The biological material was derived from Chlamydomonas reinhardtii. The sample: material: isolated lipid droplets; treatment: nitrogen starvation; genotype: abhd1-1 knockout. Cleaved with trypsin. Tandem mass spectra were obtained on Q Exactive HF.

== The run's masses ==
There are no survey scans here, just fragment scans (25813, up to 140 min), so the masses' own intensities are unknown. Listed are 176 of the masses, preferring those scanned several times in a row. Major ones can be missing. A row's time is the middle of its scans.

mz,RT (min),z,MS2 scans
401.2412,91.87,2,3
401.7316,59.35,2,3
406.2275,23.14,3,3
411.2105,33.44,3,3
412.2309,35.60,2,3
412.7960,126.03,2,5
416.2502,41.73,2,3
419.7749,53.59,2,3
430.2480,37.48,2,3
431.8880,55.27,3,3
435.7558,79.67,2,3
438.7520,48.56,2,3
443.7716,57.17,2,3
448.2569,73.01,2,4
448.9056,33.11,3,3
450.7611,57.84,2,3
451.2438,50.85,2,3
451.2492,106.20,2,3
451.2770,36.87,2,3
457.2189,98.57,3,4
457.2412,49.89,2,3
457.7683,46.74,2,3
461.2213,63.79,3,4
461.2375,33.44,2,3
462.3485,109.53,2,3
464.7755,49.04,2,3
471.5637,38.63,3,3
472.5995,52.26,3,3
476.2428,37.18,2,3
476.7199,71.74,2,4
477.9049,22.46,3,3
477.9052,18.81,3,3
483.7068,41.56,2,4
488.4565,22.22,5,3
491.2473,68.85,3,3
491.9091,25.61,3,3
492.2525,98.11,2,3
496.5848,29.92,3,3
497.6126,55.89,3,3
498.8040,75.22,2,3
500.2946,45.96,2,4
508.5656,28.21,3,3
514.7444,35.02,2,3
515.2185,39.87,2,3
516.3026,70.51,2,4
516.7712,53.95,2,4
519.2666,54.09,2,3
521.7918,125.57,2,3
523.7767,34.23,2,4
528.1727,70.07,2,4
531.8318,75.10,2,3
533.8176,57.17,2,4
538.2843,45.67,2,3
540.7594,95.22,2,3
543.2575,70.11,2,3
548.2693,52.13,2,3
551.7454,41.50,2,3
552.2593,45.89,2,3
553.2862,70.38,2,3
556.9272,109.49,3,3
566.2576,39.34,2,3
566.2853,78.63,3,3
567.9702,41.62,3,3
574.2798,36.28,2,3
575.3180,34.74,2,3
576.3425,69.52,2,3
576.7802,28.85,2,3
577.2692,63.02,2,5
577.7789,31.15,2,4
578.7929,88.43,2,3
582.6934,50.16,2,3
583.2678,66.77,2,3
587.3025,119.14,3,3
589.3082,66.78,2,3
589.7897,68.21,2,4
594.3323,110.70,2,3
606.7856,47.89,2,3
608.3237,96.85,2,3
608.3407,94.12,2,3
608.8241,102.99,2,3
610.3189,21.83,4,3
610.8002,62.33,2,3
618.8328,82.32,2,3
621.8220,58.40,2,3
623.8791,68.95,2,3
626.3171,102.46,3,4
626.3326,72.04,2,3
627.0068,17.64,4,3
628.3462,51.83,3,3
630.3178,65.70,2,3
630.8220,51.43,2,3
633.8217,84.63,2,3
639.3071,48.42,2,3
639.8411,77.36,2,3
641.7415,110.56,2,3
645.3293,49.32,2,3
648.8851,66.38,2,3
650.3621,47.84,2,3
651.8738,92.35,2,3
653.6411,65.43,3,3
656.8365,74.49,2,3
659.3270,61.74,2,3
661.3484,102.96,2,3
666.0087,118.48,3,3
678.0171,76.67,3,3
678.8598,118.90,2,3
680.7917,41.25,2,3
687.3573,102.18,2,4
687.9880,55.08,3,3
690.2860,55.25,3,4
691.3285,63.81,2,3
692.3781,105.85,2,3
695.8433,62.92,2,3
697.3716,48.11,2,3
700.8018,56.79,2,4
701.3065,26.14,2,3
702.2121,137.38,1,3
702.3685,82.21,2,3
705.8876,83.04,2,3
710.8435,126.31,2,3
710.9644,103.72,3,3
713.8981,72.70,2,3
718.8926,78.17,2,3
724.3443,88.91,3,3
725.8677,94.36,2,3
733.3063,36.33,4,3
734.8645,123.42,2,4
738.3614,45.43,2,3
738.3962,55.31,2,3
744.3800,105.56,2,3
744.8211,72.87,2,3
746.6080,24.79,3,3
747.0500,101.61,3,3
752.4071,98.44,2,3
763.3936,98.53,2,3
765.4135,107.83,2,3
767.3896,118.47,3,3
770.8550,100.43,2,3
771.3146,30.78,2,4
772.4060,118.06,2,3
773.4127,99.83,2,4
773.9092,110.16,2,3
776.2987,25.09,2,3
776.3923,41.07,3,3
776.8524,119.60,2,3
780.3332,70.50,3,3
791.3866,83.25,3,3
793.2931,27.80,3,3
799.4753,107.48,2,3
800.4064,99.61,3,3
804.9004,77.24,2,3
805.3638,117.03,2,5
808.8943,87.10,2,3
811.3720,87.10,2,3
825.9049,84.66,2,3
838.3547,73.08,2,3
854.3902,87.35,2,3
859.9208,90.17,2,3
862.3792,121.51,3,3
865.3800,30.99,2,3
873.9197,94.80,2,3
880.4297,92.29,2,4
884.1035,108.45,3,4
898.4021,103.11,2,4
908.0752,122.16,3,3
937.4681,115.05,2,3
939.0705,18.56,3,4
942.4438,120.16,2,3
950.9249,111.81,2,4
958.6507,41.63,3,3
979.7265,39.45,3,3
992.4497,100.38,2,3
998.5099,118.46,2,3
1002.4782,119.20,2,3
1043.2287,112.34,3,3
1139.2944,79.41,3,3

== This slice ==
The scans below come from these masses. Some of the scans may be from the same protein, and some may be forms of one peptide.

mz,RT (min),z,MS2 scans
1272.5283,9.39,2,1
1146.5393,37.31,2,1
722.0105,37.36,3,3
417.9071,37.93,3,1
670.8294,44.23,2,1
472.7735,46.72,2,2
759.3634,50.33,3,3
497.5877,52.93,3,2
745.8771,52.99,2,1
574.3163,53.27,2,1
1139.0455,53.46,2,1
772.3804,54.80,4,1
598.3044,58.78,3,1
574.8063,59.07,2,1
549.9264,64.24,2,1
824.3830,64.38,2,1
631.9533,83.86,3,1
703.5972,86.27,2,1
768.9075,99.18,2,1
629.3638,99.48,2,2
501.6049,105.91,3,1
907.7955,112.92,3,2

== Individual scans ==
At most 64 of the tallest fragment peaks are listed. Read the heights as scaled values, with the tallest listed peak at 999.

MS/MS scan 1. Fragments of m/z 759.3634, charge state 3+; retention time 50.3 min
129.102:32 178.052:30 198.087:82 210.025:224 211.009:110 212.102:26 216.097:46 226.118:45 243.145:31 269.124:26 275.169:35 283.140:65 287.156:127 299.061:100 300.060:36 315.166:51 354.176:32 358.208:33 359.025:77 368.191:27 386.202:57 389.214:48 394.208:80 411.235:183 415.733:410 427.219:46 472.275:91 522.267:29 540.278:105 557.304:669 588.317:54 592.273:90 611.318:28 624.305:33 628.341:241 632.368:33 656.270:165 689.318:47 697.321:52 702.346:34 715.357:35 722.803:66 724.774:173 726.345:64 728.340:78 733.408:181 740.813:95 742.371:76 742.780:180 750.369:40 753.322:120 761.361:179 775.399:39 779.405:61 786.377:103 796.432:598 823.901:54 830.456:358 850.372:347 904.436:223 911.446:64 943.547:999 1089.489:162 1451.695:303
Candidates: {"GSAVAMGGPPPPQAM[Oxidation]DPAAPANKQ": 0.90}
Source protein: Detergent resistant membrane protein-2 (Q1ALD6)
Ions assigned:
198.087: b3-H2O
212.102: internal GGP
216.097: b3
275.169: y2
283.140: internal PAN
315.166: b4
354.176: internal APAN
358.208: a5
368.191: b5-H2O
386.202: b5
389.214: y3
394.208: internal PPQA
411.235: internal PANK
522.267: internal PAAPAN
540.278: y5-NH3
557.304: y5
588.317: internal PPPPQA
611.318: y6-NH3
628.341: y6
656.270: internal PPQAM[Oxidation]D
726.345: y14(2+)
728.340: b9
779.405: y8-NH3
796.432: y8
904.436: b11-H2O
911.446: y9
1451.695: y14

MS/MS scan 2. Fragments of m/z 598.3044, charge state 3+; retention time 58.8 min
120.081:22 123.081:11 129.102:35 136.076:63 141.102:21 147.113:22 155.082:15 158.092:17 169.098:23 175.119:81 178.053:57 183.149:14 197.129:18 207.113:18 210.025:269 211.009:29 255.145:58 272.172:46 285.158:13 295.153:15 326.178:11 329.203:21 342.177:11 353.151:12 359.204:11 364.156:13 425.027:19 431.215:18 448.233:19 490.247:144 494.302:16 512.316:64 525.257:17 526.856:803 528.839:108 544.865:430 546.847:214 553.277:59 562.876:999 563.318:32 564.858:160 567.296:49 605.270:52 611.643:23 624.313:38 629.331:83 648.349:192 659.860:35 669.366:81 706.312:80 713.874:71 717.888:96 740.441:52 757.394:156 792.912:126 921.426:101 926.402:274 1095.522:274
Candidates: {"TPNRVTVVGYTDMPSR": 0.85, "something else": 0.15}
Source protein: NAD(P) transhydrogenase, mitochondrial (CHLRE_01g054500v5, A8JCP5)
Ions assigned:
136.076: immonium Y
158.092: y1-NH3
175.119: y1
285.158: a3
326.178: b6-H2O(2+)
342.177: y3-NH3
359.204: y3
490.247: y4
605.270: y5
669.366: b6
706.312: y6
926.402: y8

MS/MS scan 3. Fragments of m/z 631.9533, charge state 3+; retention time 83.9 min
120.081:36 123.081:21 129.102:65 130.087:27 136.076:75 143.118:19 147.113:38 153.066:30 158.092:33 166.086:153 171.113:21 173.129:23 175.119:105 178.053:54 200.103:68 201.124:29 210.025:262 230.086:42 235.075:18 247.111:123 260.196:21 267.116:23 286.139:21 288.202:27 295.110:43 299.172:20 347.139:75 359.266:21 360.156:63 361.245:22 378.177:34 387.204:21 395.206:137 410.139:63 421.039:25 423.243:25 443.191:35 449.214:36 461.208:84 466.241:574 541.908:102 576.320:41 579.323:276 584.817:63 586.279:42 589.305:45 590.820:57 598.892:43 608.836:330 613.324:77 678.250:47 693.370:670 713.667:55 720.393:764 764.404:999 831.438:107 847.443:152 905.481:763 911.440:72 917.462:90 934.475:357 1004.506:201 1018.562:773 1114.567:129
Candidates: {"AQM[Oxidation]FDSLSSM[Oxidation]ANIAGYR": 0.99}
Source protein: NAD(P) transhydrogenase, mitochondrial (CHLRE_01g054500v5, A8JCP5)
Ions assigned:
120.081: immonium F
136.076: immonium Y
158.092: y1-NH3
175.119: y1
200.103: b2
299.172: internal ANI
347.139: b3
378.177: y3-NH3
395.206: y3
410.139: internal M[Oxidation]FD
449.214: y4-NH3
466.241: y4
579.323: y5
678.250: b6-H2O
693.370: y6
764.404: y7
847.443: y8-CH4SO
911.440: y8
934.475: y9-CH4SO

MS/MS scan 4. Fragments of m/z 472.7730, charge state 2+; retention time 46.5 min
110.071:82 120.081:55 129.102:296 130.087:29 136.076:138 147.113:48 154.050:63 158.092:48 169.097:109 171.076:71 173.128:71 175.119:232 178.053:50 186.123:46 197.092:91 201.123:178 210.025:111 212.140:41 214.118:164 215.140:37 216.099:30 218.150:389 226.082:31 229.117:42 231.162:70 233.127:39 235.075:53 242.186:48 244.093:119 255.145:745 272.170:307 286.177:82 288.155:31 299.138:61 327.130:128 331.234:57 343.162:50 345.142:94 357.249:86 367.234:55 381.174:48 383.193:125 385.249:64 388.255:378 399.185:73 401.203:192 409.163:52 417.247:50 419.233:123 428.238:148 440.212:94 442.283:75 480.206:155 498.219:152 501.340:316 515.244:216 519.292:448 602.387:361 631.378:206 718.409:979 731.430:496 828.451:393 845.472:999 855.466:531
Candidates: {"VNETLGIKA": 0.99}
Source protein: NAD(P) transhydrogenase, mitochondrial (CHLRE_01g054500v5, A8JCP5)
Ions assigned:
186.123: a2
197.092: b2-NH3
201.123: y2-NH3
214.118: b2
218.150: y2
327.130: internal NET-H2O
331.234: y3
343.162: b3
345.142: internal NET
388.255: y4
401.203: internal ETLG
501.340: y5
602.387: y6
731.430: y7
828.451: y8-NH3
845.472: y8

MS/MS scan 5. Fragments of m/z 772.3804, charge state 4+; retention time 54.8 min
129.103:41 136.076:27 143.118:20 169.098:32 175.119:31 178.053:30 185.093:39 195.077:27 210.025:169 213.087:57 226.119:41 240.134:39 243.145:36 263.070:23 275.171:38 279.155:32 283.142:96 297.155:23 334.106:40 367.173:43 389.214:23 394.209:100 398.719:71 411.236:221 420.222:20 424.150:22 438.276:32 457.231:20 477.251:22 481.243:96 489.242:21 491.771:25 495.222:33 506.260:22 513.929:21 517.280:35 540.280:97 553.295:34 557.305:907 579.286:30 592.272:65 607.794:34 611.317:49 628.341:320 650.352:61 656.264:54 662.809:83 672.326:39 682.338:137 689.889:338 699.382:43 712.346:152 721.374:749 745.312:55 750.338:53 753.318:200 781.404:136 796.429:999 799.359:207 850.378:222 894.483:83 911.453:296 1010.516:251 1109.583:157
Against scan 1, the neutral mass is about 810.42 Da heavier. Recurring here: scan 1's y2, y3, y5, y6, y8 and y9.
Candidates: {"GLGPGGVEKGSAVAM[Oxidation]GGPPPPQAM[Oxidation]DPAAPANKQ": 0.90}
Source protein: Detergent resistant membrane protein-2 (Q1ALD6)
Ions assigned:
143.118: a2
169.098: internal PA
185.093: internal DP-CO
213.087: internal DP
226.119: internal PQ
240.134: internal PAA
243.145: internal NK
263.070: internal M[Oxidation]D
275.171: y2
279.155: y5(2+)
283.142: internal PAN
297.155: internal PQA
334.106: internal AM[Oxidation]D
389.214: y3
394.209: internal PPQA
398.719: y8(2+)
411.236: internal PANK
420.222: internal PPPQ
540.280: y5-NH3
557.305: y5
611.317: y6-NH3
628.341: y6
699.382: y7
712.346: b17-H2O(2+)
796.429: y8
911.453: y9
1010.516: b12
1109.583: b13

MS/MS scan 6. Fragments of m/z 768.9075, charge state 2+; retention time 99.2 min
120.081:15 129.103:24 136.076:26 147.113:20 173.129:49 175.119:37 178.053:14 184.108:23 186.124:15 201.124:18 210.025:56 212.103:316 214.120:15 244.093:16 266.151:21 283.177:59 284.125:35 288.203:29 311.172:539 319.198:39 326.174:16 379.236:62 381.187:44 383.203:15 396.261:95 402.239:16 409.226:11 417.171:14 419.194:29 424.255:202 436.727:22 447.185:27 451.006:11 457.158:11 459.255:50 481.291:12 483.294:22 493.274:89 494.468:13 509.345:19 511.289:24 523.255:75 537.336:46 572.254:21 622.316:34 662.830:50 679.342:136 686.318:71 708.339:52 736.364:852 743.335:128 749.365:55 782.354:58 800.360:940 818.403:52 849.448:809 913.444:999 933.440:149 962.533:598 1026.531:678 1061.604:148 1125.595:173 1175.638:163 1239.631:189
Candidates: {"SLPNVILGGYGM[Oxidation]TAK": 0.99}
Source protein: NAD(P) transhydrogenase, mitochondrial (CHLRE_01g054500v5, A8JCP5)
Ions assigned:
129.103: y1-H2O
136.076: immonium Y
147.113: y1
173.129: a2
184.108: internal PN-CO
186.124: internal NV-CO
201.124: b2
212.103: internal PN
214.120: internal NV
311.172: internal PNV
319.198: y3
424.255: internal LPNV
459.255: y5-CH4SO
483.294: a5
493.274: b5-H2O
511.289: b5
523.255: y5
537.336: internal PNVIL
679.342: y7-CH4SO
686.318: y6
736.364: y8-CH4SO
743.335: y7
782.354: y8-H2O
800.360: y8
849.448: y9-CH4SO
913.444: y9
962.533: y10-CH4SO
1026.531: y10
1061.604: y11-CH4SO
1125.595: y11
1175.638: y12-CH4SO
1239.631: y12

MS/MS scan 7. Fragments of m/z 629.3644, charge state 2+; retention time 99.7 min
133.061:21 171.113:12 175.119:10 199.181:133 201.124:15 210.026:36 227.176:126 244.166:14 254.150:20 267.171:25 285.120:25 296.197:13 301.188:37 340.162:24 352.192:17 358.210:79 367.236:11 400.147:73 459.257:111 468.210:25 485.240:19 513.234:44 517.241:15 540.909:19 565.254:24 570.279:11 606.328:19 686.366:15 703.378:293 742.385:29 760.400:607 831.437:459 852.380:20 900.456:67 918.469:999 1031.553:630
Candidates: {"LLLSAGPFTGGPK": 0.99}
Source protein: NAD(P) transhydrogenase, mitochondrial (CHLRE_01g054500v5, A8JCP5)
Ions assigned:
199.181: a2
201.124: internal LS
227.176: b2
244.166: y2
301.188: y3
352.192: y7(2+)
358.210: y4
459.257: y5
606.328: y6
703.378: y7
742.385: y8-H2O
760.400: y8
831.437: y9
900.456: y10-H2O
918.469: y10
1031.553: y11

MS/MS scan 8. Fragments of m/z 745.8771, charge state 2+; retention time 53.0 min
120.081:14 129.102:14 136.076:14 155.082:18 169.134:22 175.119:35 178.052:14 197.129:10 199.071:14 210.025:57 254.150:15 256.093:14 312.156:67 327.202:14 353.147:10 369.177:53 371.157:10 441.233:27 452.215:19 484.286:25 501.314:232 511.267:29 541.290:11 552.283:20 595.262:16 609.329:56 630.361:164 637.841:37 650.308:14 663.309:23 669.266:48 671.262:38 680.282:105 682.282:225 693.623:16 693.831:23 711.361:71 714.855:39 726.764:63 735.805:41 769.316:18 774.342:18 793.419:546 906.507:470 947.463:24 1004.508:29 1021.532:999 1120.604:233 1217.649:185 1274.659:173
Candidates: {"DTGPVDLYEPTKR": 0.99}
Source protein: NAD(P) transhydrogenase, mitochondrial (CHLRE_01g054500v5, A8JCP5)
Ions assigned:
136.076: immonium Y
155.082: internal GP
169.134: internal PV-CO
175.119: y1
197.129: internal PV
199.071: b2-H2O
254.150: internal GPV
256.093: b3-H2O
312.156: internal PVD
327.202: internal PTK
353.147: b4-H2O
369.177: internal GPVD
371.157: b4
452.215: b5-H2O
484.286: y4-NH3
501.314: y4
511.267: y8(2+)
552.283: y9-NH3(2+)
609.329: y10(2+)
630.361: y5
637.841: y11(2+)
650.308: b12-NH3(2+)
793.419: y6
906.507: y7
1004.508: y8-NH3
1021.532: y8
1120.604: y9
1217.649: y10
1274.659: y11

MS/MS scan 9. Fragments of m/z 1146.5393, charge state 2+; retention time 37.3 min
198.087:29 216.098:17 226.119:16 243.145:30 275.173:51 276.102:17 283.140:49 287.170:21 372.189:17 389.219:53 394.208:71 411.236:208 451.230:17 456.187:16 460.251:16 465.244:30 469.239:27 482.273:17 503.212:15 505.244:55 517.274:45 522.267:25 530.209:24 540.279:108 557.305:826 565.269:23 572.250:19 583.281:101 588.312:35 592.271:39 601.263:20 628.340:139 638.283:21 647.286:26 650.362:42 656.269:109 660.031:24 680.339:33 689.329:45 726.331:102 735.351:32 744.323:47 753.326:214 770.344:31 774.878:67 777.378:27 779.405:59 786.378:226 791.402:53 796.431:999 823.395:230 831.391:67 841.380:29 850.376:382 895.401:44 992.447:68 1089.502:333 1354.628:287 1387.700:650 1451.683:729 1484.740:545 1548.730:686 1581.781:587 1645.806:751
Against scan 1, the neutral mass is about 16.00 Da heavier. Recurring here: that scan's b3, y2, y3, y5, y6, y8 and y14. Shifted by that mass: scan 1's b9 to 744.323.
Candidates: {"GSAVAM[Oxidation]GGPPPPQAM[Oxidation]DPAAPANKQ": 0.90}
Source protein: Detergent resistant membrane protein-2 (Q1ALD6)
Ions assigned:
198.087: b3-H2O
216.098: b3
226.119: internal PQ
243.145: internal NK
275.173: y2
276.102: internal AM[Oxidation]G
283.140: internal PAN
372.189: y3-NH3
389.219: y3
394.208: internal PPQA
411.236: internal PANK
460.251: y4
469.239: b6-CH4SO
517.274: internal PPPPQ
522.267: internal PAAPAN
540.279: y5-NH3
557.305: y5
572.250: b7-H2O
583.281: b8-CH4SO
588.312: internal PPPPQA
628.340: y6
647.286: b8
656.269: internal PPQAM[Oxidation]D
680.339: b9-CH4SO
726.331: b9-H2O
744.323: b9
774.878: y15(2+)
779.405: y8-NH3
791.402: y16-CH4SO(2+)
796.431: y8
823.395: y16(2+)
841.380: b10
1354.628: y13
1387.700: y14-CH4SO
1451.683: y14
1484.740: y15-CH4SO
1548.730: y15
1645.806: y16

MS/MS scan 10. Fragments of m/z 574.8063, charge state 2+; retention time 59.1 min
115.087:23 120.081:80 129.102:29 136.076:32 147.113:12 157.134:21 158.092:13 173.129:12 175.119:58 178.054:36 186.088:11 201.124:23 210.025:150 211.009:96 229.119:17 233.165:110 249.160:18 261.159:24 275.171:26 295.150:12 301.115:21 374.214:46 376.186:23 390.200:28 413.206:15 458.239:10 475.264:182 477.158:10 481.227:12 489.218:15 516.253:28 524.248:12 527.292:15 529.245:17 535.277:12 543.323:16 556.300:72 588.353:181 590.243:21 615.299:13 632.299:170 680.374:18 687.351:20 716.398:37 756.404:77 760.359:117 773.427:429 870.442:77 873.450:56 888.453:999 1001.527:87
Candidates: {"FLN[Deamidated]GQITAAGR": 0.99}
Source protein: NAD(P) transhydrogenase, mitochondrial (CHLRE_01g054500v5, A8JCP5)
Ions assigned:
120.081: immonium F
158.092: y1-NH3
175.119: y1
186.088: internal GQ
201.124: internal LN[Deamidated]-CO
229.119: internal LN[Deamidated]
233.165: a2
261.159: b2
301.115: internal N[Deamidated]GQ
374.214: y4
376.186: b3
458.239: y5-NH3
475.264: y5
588.353: y6
716.398: y7
756.404: y8-NH3
773.427: y8
870.442: y9-H2O
888.453: y9
1001.527: y10

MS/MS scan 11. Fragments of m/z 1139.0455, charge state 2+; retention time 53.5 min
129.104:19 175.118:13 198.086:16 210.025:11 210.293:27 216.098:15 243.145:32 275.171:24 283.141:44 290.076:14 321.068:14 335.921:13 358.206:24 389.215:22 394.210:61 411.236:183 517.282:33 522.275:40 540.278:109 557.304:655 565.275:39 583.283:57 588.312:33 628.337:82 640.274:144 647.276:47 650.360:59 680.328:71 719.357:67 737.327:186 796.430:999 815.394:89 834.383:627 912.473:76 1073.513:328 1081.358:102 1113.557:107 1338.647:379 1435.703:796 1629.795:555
Candidates: {"GSAVAM[Oxidation]GGPPPPQAMDPAAPANKQ at M+1": 0.90}
Source protein: Detergent resistant membrane protein-2 (Q1ALD6)
Ions assigned:
198.086: b3-H2O
216.098: b3
243.145: internal NK
275.171: y2
283.141: internal PAN
389.215: y3
394.210: internal PPQA
411.236: internal PANK
540.278: y5-NH3
557.304: y5
583.283: b8-CH4SO
588.312: internal PPPPQA
628.337: y6
640.274: internal PPQAMD
647.276: b8
796.430: y8
815.394: y16(2+)
1338.647: y13
1435.703: y14
1629.795: y16

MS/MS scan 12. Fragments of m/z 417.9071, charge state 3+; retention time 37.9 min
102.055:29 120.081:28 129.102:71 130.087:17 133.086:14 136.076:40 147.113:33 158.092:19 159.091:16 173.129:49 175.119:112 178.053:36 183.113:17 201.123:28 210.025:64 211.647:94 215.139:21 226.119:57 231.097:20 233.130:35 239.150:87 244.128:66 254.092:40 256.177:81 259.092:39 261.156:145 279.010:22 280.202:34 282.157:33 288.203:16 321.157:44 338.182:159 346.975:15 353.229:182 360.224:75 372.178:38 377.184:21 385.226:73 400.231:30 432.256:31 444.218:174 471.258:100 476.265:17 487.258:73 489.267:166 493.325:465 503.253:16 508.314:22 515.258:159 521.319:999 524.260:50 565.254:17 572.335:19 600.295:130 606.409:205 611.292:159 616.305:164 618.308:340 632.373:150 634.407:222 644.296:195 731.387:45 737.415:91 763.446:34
Candidates: {"VRPPALEEVNK": 0.99}
Source protein: NAD(P) transhydrogenase, mitochondrial (CHLRE_01g054500v5, A8JCP5)
Ions assigned:
102.055: immonium E
120.081: b2-NH3(2+)
129.102: y1-H2O
130.087: y1-NH3
147.113: y1
231.097: internal EE-CO
239.150: b2-NH3
244.128: y2-NH3
256.177: b2
259.092: internal EE
261.156: y2
353.229: b3
360.224: y3
372.178: internal LEE
471.258: y4-H2O
489.267: y4
493.325: a5
521.319: b5
600.295: y5-H2O
606.409: a6
618.308: y5
634.407: b6
731.387: y6
763.446: b7

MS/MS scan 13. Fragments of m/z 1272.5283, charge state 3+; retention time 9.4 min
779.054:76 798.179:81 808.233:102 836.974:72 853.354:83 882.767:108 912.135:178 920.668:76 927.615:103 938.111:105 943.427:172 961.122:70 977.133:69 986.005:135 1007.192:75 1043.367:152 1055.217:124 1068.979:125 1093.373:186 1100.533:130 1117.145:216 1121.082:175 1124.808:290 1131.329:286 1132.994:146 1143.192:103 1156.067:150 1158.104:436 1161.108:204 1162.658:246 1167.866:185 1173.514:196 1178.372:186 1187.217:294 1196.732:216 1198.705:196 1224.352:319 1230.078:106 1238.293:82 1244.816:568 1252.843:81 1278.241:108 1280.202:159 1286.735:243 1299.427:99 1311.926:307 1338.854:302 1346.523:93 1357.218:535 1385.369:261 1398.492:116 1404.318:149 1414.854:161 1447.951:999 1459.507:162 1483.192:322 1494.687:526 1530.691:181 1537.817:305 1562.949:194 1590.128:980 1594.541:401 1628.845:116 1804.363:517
Candidates: no reliable match

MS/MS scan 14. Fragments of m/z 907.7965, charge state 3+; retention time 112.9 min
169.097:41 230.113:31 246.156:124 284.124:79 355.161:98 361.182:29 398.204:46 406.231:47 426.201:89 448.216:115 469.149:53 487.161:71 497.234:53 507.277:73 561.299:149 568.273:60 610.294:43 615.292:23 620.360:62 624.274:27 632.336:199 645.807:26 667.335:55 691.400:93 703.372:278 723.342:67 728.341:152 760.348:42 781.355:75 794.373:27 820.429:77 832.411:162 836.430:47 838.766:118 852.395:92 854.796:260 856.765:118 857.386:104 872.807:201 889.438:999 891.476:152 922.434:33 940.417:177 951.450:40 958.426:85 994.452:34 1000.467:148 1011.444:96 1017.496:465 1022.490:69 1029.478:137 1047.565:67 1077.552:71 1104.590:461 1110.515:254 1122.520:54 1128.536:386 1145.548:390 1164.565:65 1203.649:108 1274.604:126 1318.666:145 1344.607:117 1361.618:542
Candidates: {"APADAAAVAGTHQEIDVGGVAEALTTASK": 0.99}
Source protein: NAD(P) transhydrogenase, mitochondrial (CHLRE_01g054500v5, A8JCP5)
Ions assigned:
169.097: b2
230.113: internal AGT
284.124: internal PAD
355.161: b4
398.204: a5
406.231: y4
426.201: b5
497.234: b6
507.277: y5
568.273: b7
620.360: y6
645.807: b14(2+)
667.335: b8
691.400: y7
820.429: y8
836.430: y17-NH3(2+)
891.476: y9
1047.565: y11
1077.552: y22(2+)
1104.590: y12
1203.649: y13
1318.666: y14

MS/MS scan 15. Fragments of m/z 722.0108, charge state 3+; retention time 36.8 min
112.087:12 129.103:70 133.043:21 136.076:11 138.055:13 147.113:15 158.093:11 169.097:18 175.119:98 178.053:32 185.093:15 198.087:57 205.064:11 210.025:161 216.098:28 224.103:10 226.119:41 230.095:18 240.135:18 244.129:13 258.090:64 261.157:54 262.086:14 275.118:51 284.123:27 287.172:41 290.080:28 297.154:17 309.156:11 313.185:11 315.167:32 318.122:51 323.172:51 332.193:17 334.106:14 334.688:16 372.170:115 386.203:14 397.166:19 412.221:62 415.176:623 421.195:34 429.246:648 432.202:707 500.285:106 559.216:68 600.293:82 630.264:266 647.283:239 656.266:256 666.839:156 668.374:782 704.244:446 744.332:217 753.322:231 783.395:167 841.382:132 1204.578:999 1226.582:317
Against scan 1, the neutral mass is about 112.06 Da lighter. Shared peaks include that scan's b3, b4 and b5.
Candidates: {"GSAVAM[Oxidation]GGPPPPQAM[Oxidation]DPAAPANK": 0.99}
Source protein: Detergent resistant membrane protein-2 (Q1ALD6)
Ions assigned:
129.103: y1-H2O
147.113: y1
198.087: b3-H2O
216.098: b3
240.135: internal PAA
244.129: y2-NH3
261.157: y2
262.086: internal M[Oxidation]GG
284.123: internal DPA
287.172: a4
297.154: b4-H2O
309.156: internal GGPP
315.167: b4
323.172: internal PPQ
332.193: y3
334.106: internal AM[Oxidation]D
334.688: y7(2+)
386.203: b5
412.221: y4-NH3
429.246: y4
500.285: y5
559.216: internal PQAM[Oxidation]D
647.283: b8
656.266: internal PPQAM[Oxidation]D
668.374: y7
744.332: b9
783.395: y8
841.382: b10
1226.582: y12

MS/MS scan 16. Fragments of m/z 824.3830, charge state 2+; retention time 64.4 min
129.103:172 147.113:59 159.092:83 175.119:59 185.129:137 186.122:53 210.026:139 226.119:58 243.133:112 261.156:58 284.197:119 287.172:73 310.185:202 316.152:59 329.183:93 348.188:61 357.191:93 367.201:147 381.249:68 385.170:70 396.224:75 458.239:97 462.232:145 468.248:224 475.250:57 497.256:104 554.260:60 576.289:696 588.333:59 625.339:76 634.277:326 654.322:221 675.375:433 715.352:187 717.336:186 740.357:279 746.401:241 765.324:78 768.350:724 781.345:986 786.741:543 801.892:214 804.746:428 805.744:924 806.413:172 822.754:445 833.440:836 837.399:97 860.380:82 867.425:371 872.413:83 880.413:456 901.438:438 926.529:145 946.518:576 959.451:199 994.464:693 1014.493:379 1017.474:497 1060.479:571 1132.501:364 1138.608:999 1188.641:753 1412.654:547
Candidates: {"VDTSLDHVFGDNSNK": 0.99}
Source protein: Mitochondrial NADH:ubiquinone oxidoreductase 9 kDa subunit (Q6QAY5)
Ions assigned:
129.103: y1-H2O
147.113: y1
261.156: y2
316.152: b3
348.188: y3
385.170: b4-H2O
462.232: y4
634.277: y6
717.336: y13(2+)
740.357: a7
768.350: b7
781.345: y7
867.425: b8
880.413: y8
1014.493: b9
1017.474: y9
1132.501: y10

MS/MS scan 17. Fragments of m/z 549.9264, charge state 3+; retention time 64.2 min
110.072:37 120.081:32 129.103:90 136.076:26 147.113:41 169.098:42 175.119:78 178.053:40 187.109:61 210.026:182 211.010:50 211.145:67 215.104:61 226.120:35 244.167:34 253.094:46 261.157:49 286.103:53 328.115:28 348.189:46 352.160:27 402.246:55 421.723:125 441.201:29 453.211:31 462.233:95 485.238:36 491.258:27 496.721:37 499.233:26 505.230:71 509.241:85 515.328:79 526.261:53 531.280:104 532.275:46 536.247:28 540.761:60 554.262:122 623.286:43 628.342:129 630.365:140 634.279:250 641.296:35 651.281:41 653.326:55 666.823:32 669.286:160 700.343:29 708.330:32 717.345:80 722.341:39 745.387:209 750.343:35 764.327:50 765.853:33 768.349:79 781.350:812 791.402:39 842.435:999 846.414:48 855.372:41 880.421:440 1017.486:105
The same neutral mass as scan 16, in a different charge state and at about the same time. The peaks in common include that scan's y2, y3, y4, y6, y7, y8, y9 and y13(2+).
Candidates: {"VDTSLDHVFGDNSNK": 0.99}
Source protein: Mitochondrial NADH:ubiquinone oxidoreductase 9 kDa subunit (Q6QAY5)
Ions assigned:
110.072: immonium H
120.081: immonium F
129.103: y1-H2O
147.113: y1
187.109: a2
215.104: b2
253.094: internal DH
261.157: y2
348.189: y3
352.160: internal DHV
453.211: internal SLDH
462.233: y4
499.233: internal DHVF
509.241: y9(2+)
634.279: y6
666.823: y12(2+)
708.330: y13-H2O(2+)
717.345: y13(2+)
750.343: b7-H2O
764.327: y7-NH3
765.853: y14-H2O(2+)
768.349: b7
781.350: y7
880.421: y8
1017.486: y9

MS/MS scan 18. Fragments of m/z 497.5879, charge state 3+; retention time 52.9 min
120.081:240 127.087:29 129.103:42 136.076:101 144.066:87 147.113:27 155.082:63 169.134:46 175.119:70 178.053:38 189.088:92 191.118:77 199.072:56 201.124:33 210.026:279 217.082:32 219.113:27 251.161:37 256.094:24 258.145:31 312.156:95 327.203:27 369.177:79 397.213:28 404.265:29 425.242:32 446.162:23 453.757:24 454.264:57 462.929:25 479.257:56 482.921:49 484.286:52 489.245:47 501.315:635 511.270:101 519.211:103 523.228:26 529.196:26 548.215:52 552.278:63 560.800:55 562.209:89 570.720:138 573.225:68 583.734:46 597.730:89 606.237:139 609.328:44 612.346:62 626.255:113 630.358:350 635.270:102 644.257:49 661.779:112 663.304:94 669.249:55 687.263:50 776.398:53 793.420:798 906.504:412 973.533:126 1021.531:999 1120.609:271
Same neutral mass as scan 8, at another charge and at about the same time. Shared peaks include scan 8's y4, y5, y6, y7, y8, y8(2+), y9 and y10(2+).
Candidates: {"DTGPVDLYEPTKR": 0.99}
Source protein: NAD(P) transhydrogenase, mitochondrial (CHLRE_01g054500v5, A8JCP5)
Ions assigned:
127.087: internal GP-CO
136.076: immonium Y
155.082: internal GP
175.119: y1
189.088: a2
199.072: b2-H2O
217.082: b2
251.161: y4(2+)
256.094: b3-H2O
312.156: internal PVD
327.203: internal PTK
369.177: internal GPVD
397.213: y6(2+)
404.265: y3
425.242: internal PVDL
453.757: y7(2+)
484.286: y4-NH3
501.315: y4
511.270: y8(2+)
560.800: y9(2+)
609.328: y10(2+)
612.346: y5-H2O
630.358: y5
776.398: y6-NH3
793.420: y6
906.504: y7
1021.531: y8
1120.609: y9

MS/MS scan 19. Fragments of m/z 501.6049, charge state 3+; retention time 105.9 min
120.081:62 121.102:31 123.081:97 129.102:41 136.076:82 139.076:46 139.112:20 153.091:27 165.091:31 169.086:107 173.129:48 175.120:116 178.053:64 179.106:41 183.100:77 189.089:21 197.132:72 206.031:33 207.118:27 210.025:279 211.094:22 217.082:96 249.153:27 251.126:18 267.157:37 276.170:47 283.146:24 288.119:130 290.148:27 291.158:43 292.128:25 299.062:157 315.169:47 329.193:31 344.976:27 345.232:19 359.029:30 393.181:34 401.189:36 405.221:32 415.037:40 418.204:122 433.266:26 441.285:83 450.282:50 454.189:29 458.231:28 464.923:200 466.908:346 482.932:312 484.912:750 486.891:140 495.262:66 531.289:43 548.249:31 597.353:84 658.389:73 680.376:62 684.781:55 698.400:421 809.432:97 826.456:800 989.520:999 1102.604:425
Candidates: {"LSEALYQTFFKR": 0.99}
Source protein: Complex III subunit 9 (CHLRE_11g468950v5, A8JC51)
Ions assigned:
120.081: immonium F
136.076: immonium Y
173.129: a2
175.120: y1
189.089: internal SE-CO
217.082: internal SE
276.170: internal FK
288.119: internal SEA
292.128: internal YQ
405.221: y6-NH3(2+)
450.282: y3
495.262: y7(2+)
597.353: y4
698.400: y5
809.432: y6-NH3
826.456: y6
989.520: y7
1102.604: y8

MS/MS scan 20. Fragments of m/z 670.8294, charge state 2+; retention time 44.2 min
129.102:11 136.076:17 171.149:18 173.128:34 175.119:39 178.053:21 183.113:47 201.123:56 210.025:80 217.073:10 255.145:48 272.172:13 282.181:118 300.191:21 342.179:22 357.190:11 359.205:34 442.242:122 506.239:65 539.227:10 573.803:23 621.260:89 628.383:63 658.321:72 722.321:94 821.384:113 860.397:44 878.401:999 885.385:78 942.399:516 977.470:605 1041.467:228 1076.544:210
Candidates: {"VTVVGYTDM[Oxidation]PSR": 0.98}
Source protein: NAD(P) transhydrogenase, mitochondrial (CHLRE_01g054500v5, A8JCP5)
Ions assigned:
136.076: immonium Y
173.128: a2
175.119: y1
183.113: b2-H2O
201.123: b2
282.181: b3-H2O
300.191: b3
342.179: y3-NH3
359.205: y3
442.242: y4-CH4SO
506.239: y4
621.260: y5
722.321: y6
821.384: y7-CH4SO
878.401: y8-CH4SO
885.385: y7
942.399: y8
977.470: y9-CH4SO
1041.467: y9
1076.544: y10-CH4SO

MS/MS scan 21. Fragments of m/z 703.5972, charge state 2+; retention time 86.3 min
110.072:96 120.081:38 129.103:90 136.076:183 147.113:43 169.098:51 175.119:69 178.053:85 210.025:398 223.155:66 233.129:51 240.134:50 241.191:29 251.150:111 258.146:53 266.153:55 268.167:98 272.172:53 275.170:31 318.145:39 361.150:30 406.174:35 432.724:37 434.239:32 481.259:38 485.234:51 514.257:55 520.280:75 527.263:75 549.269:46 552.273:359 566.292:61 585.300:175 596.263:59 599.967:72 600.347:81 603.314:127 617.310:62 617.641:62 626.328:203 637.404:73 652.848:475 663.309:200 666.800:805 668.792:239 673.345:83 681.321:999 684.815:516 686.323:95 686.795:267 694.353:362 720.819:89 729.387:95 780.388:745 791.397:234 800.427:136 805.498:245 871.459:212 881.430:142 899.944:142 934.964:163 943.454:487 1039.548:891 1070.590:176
Candidates: no peptide assigned

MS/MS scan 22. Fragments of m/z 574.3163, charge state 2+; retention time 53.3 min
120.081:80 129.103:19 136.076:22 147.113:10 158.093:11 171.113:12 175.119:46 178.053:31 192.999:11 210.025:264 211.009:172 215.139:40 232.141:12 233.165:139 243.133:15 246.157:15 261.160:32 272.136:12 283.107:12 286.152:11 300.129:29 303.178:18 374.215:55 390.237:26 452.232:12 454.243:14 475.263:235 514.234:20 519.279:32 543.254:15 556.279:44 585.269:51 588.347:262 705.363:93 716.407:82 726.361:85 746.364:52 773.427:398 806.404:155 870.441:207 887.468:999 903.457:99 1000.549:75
Relative to scan 10, this peptide measures about 0.98 Da lighter. Shared peaks include that scan's b2, y1, y4, y5, y6, y7 and y8. Moved by the same mass: scan 10's y9 to 887.468, y10 to 1000.549.
Candidates: {"FLNGQITAAGR": 0.99}
Source protein: NAD(P) transhydrogenase, mitochondrial (CHLRE_01g054500v5, A8JCP5)
Ions assigned:
120.081: immonium F
158.093: y1-NH3
175.119: y1
215.139: internal IT
232.141: y2
233.165: a2
261.160: b2
286.152: y3-NH3
300.129: internal NGQ
303.178: y3
374.215: y4
475.263: y5
543.254: b5-NH3
588.347: y6
716.407: y7
773.427: y8
870.441: y9-NH3
887.468: y9
1000.549: y10

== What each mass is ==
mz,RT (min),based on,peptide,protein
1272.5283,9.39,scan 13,not assigned,-
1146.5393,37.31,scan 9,GSAVAM[Oxidation]GGPPPPQAM[Oxidation]DPAAPANKQ,Detergent resistant membrane protein-2 (Q1ALD6)
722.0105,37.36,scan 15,GSAVAM[Oxidation]GGPPPPQAM[Oxidation]DPAAPANK,Detergent resistant membrane protein-2 (Q1ALD6)
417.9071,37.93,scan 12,VRPPALEEVNK,"NAD(P) transhydrogenase, mitochondrial (A8JCP5)"
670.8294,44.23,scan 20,VTVVGYTDM[Oxidation]PSR,"NAD(P) transhydrogenase, mitochondrial (A8JCP5)"
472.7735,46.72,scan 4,VNETLGIKA,"NAD(P) transhydrogenase, mitochondrial (A8JCP5)"
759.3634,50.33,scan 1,GSAVAMGGPPPPQAM[Oxidation]DPAAPANKQ,Detergent resistant membrane protein-2 (Q1ALD6)
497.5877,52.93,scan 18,DTGPVDLYEPTKR,"NAD(P) transhydrogenase, mitochondrial (A8JCP5)"
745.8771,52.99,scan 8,DTGPVDLYEPTKR,"NAD(P) transhydrogenase, mitochondrial (A8JCP5)"
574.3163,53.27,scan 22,FLNGQITAAGR,"NAD(P) transhydrogenase, mitochondrial (A8JCP5)"
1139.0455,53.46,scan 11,GSAVAM[Oxidation]GGPPPPQAMDPAAPANKQ at M+1,Detergent resistant membrane protein-2 (Q1ALD6)
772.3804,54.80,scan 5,GLGPGGVEKGSAVAM[Oxidation]GGPPPPQAM[Oxidation]DPAAPANKQ,Detergent resistant membrane protein-2 (Q1ALD6)
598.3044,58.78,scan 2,TPNRVTVVGYTDMPSR,"NAD(P) transhydrogenase, mitochondrial (A8JCP5)"
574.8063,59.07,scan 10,FLN[Deamidated]GQITAAGR,"NAD(P) transhydrogenase, mitochondrial (A8JCP5)"
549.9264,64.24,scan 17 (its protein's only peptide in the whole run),VDTSLDHVFGDNSNK,Mitochondrial NADH:ubiquinone oxidoreductase 9 kDa subunit (Q6QAY5) (rests on one peptide)
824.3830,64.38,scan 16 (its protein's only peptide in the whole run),VDTSLDHVFGDNSNK,Mitochondrial NADH:ubiquinone oxidoreductase 9 kDa subunit (Q6QAY5) (rests on one peptide)
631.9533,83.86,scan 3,AQM[Oxidation]FDSLSSM[Oxidation]ANIAGYR,"NAD(P) transhydrogenase, mitochondrial (A8JCP5)"
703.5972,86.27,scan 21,not assigned,-
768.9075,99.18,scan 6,SLPNVILGGYGM[Oxidation]TAK,"NAD(P) transhydrogenase, mitochondrial (A8JCP5)"
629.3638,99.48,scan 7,LLLSAGPFTGGPK,"NAD(P) transhydrogenase, mitochondrial (A8JCP5)"
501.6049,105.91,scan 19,LSEALYQTFFKR,Complex III subunit 9 (A8JC51)
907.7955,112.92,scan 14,APADAAAVAGTHQEIDVGGVAEALTTASK,"NAD(P) transhydrogenase, mitochondrial (A8JCP5)"

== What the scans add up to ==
- Scans 1, 5, 9, 11 and 15: 3 peptides of Detergent resistant membrane protein-2 (Q1ALD6). These scans cover residues 119-151 of its 151 residues.
- Scans 2, 3, 4, 6, 7, 8, 10, 12, 14, 18, 20 and 22: 10 peptides of NAD(P) transhydrogenase, mitochondrial (CHLRE_01g054500v5, A8JCP5). These scans cover residues 141-151, 194-210, 222-232, 373-388, 404-416, 464-476, 889-932 and 1086-1094 of its 1094 residues.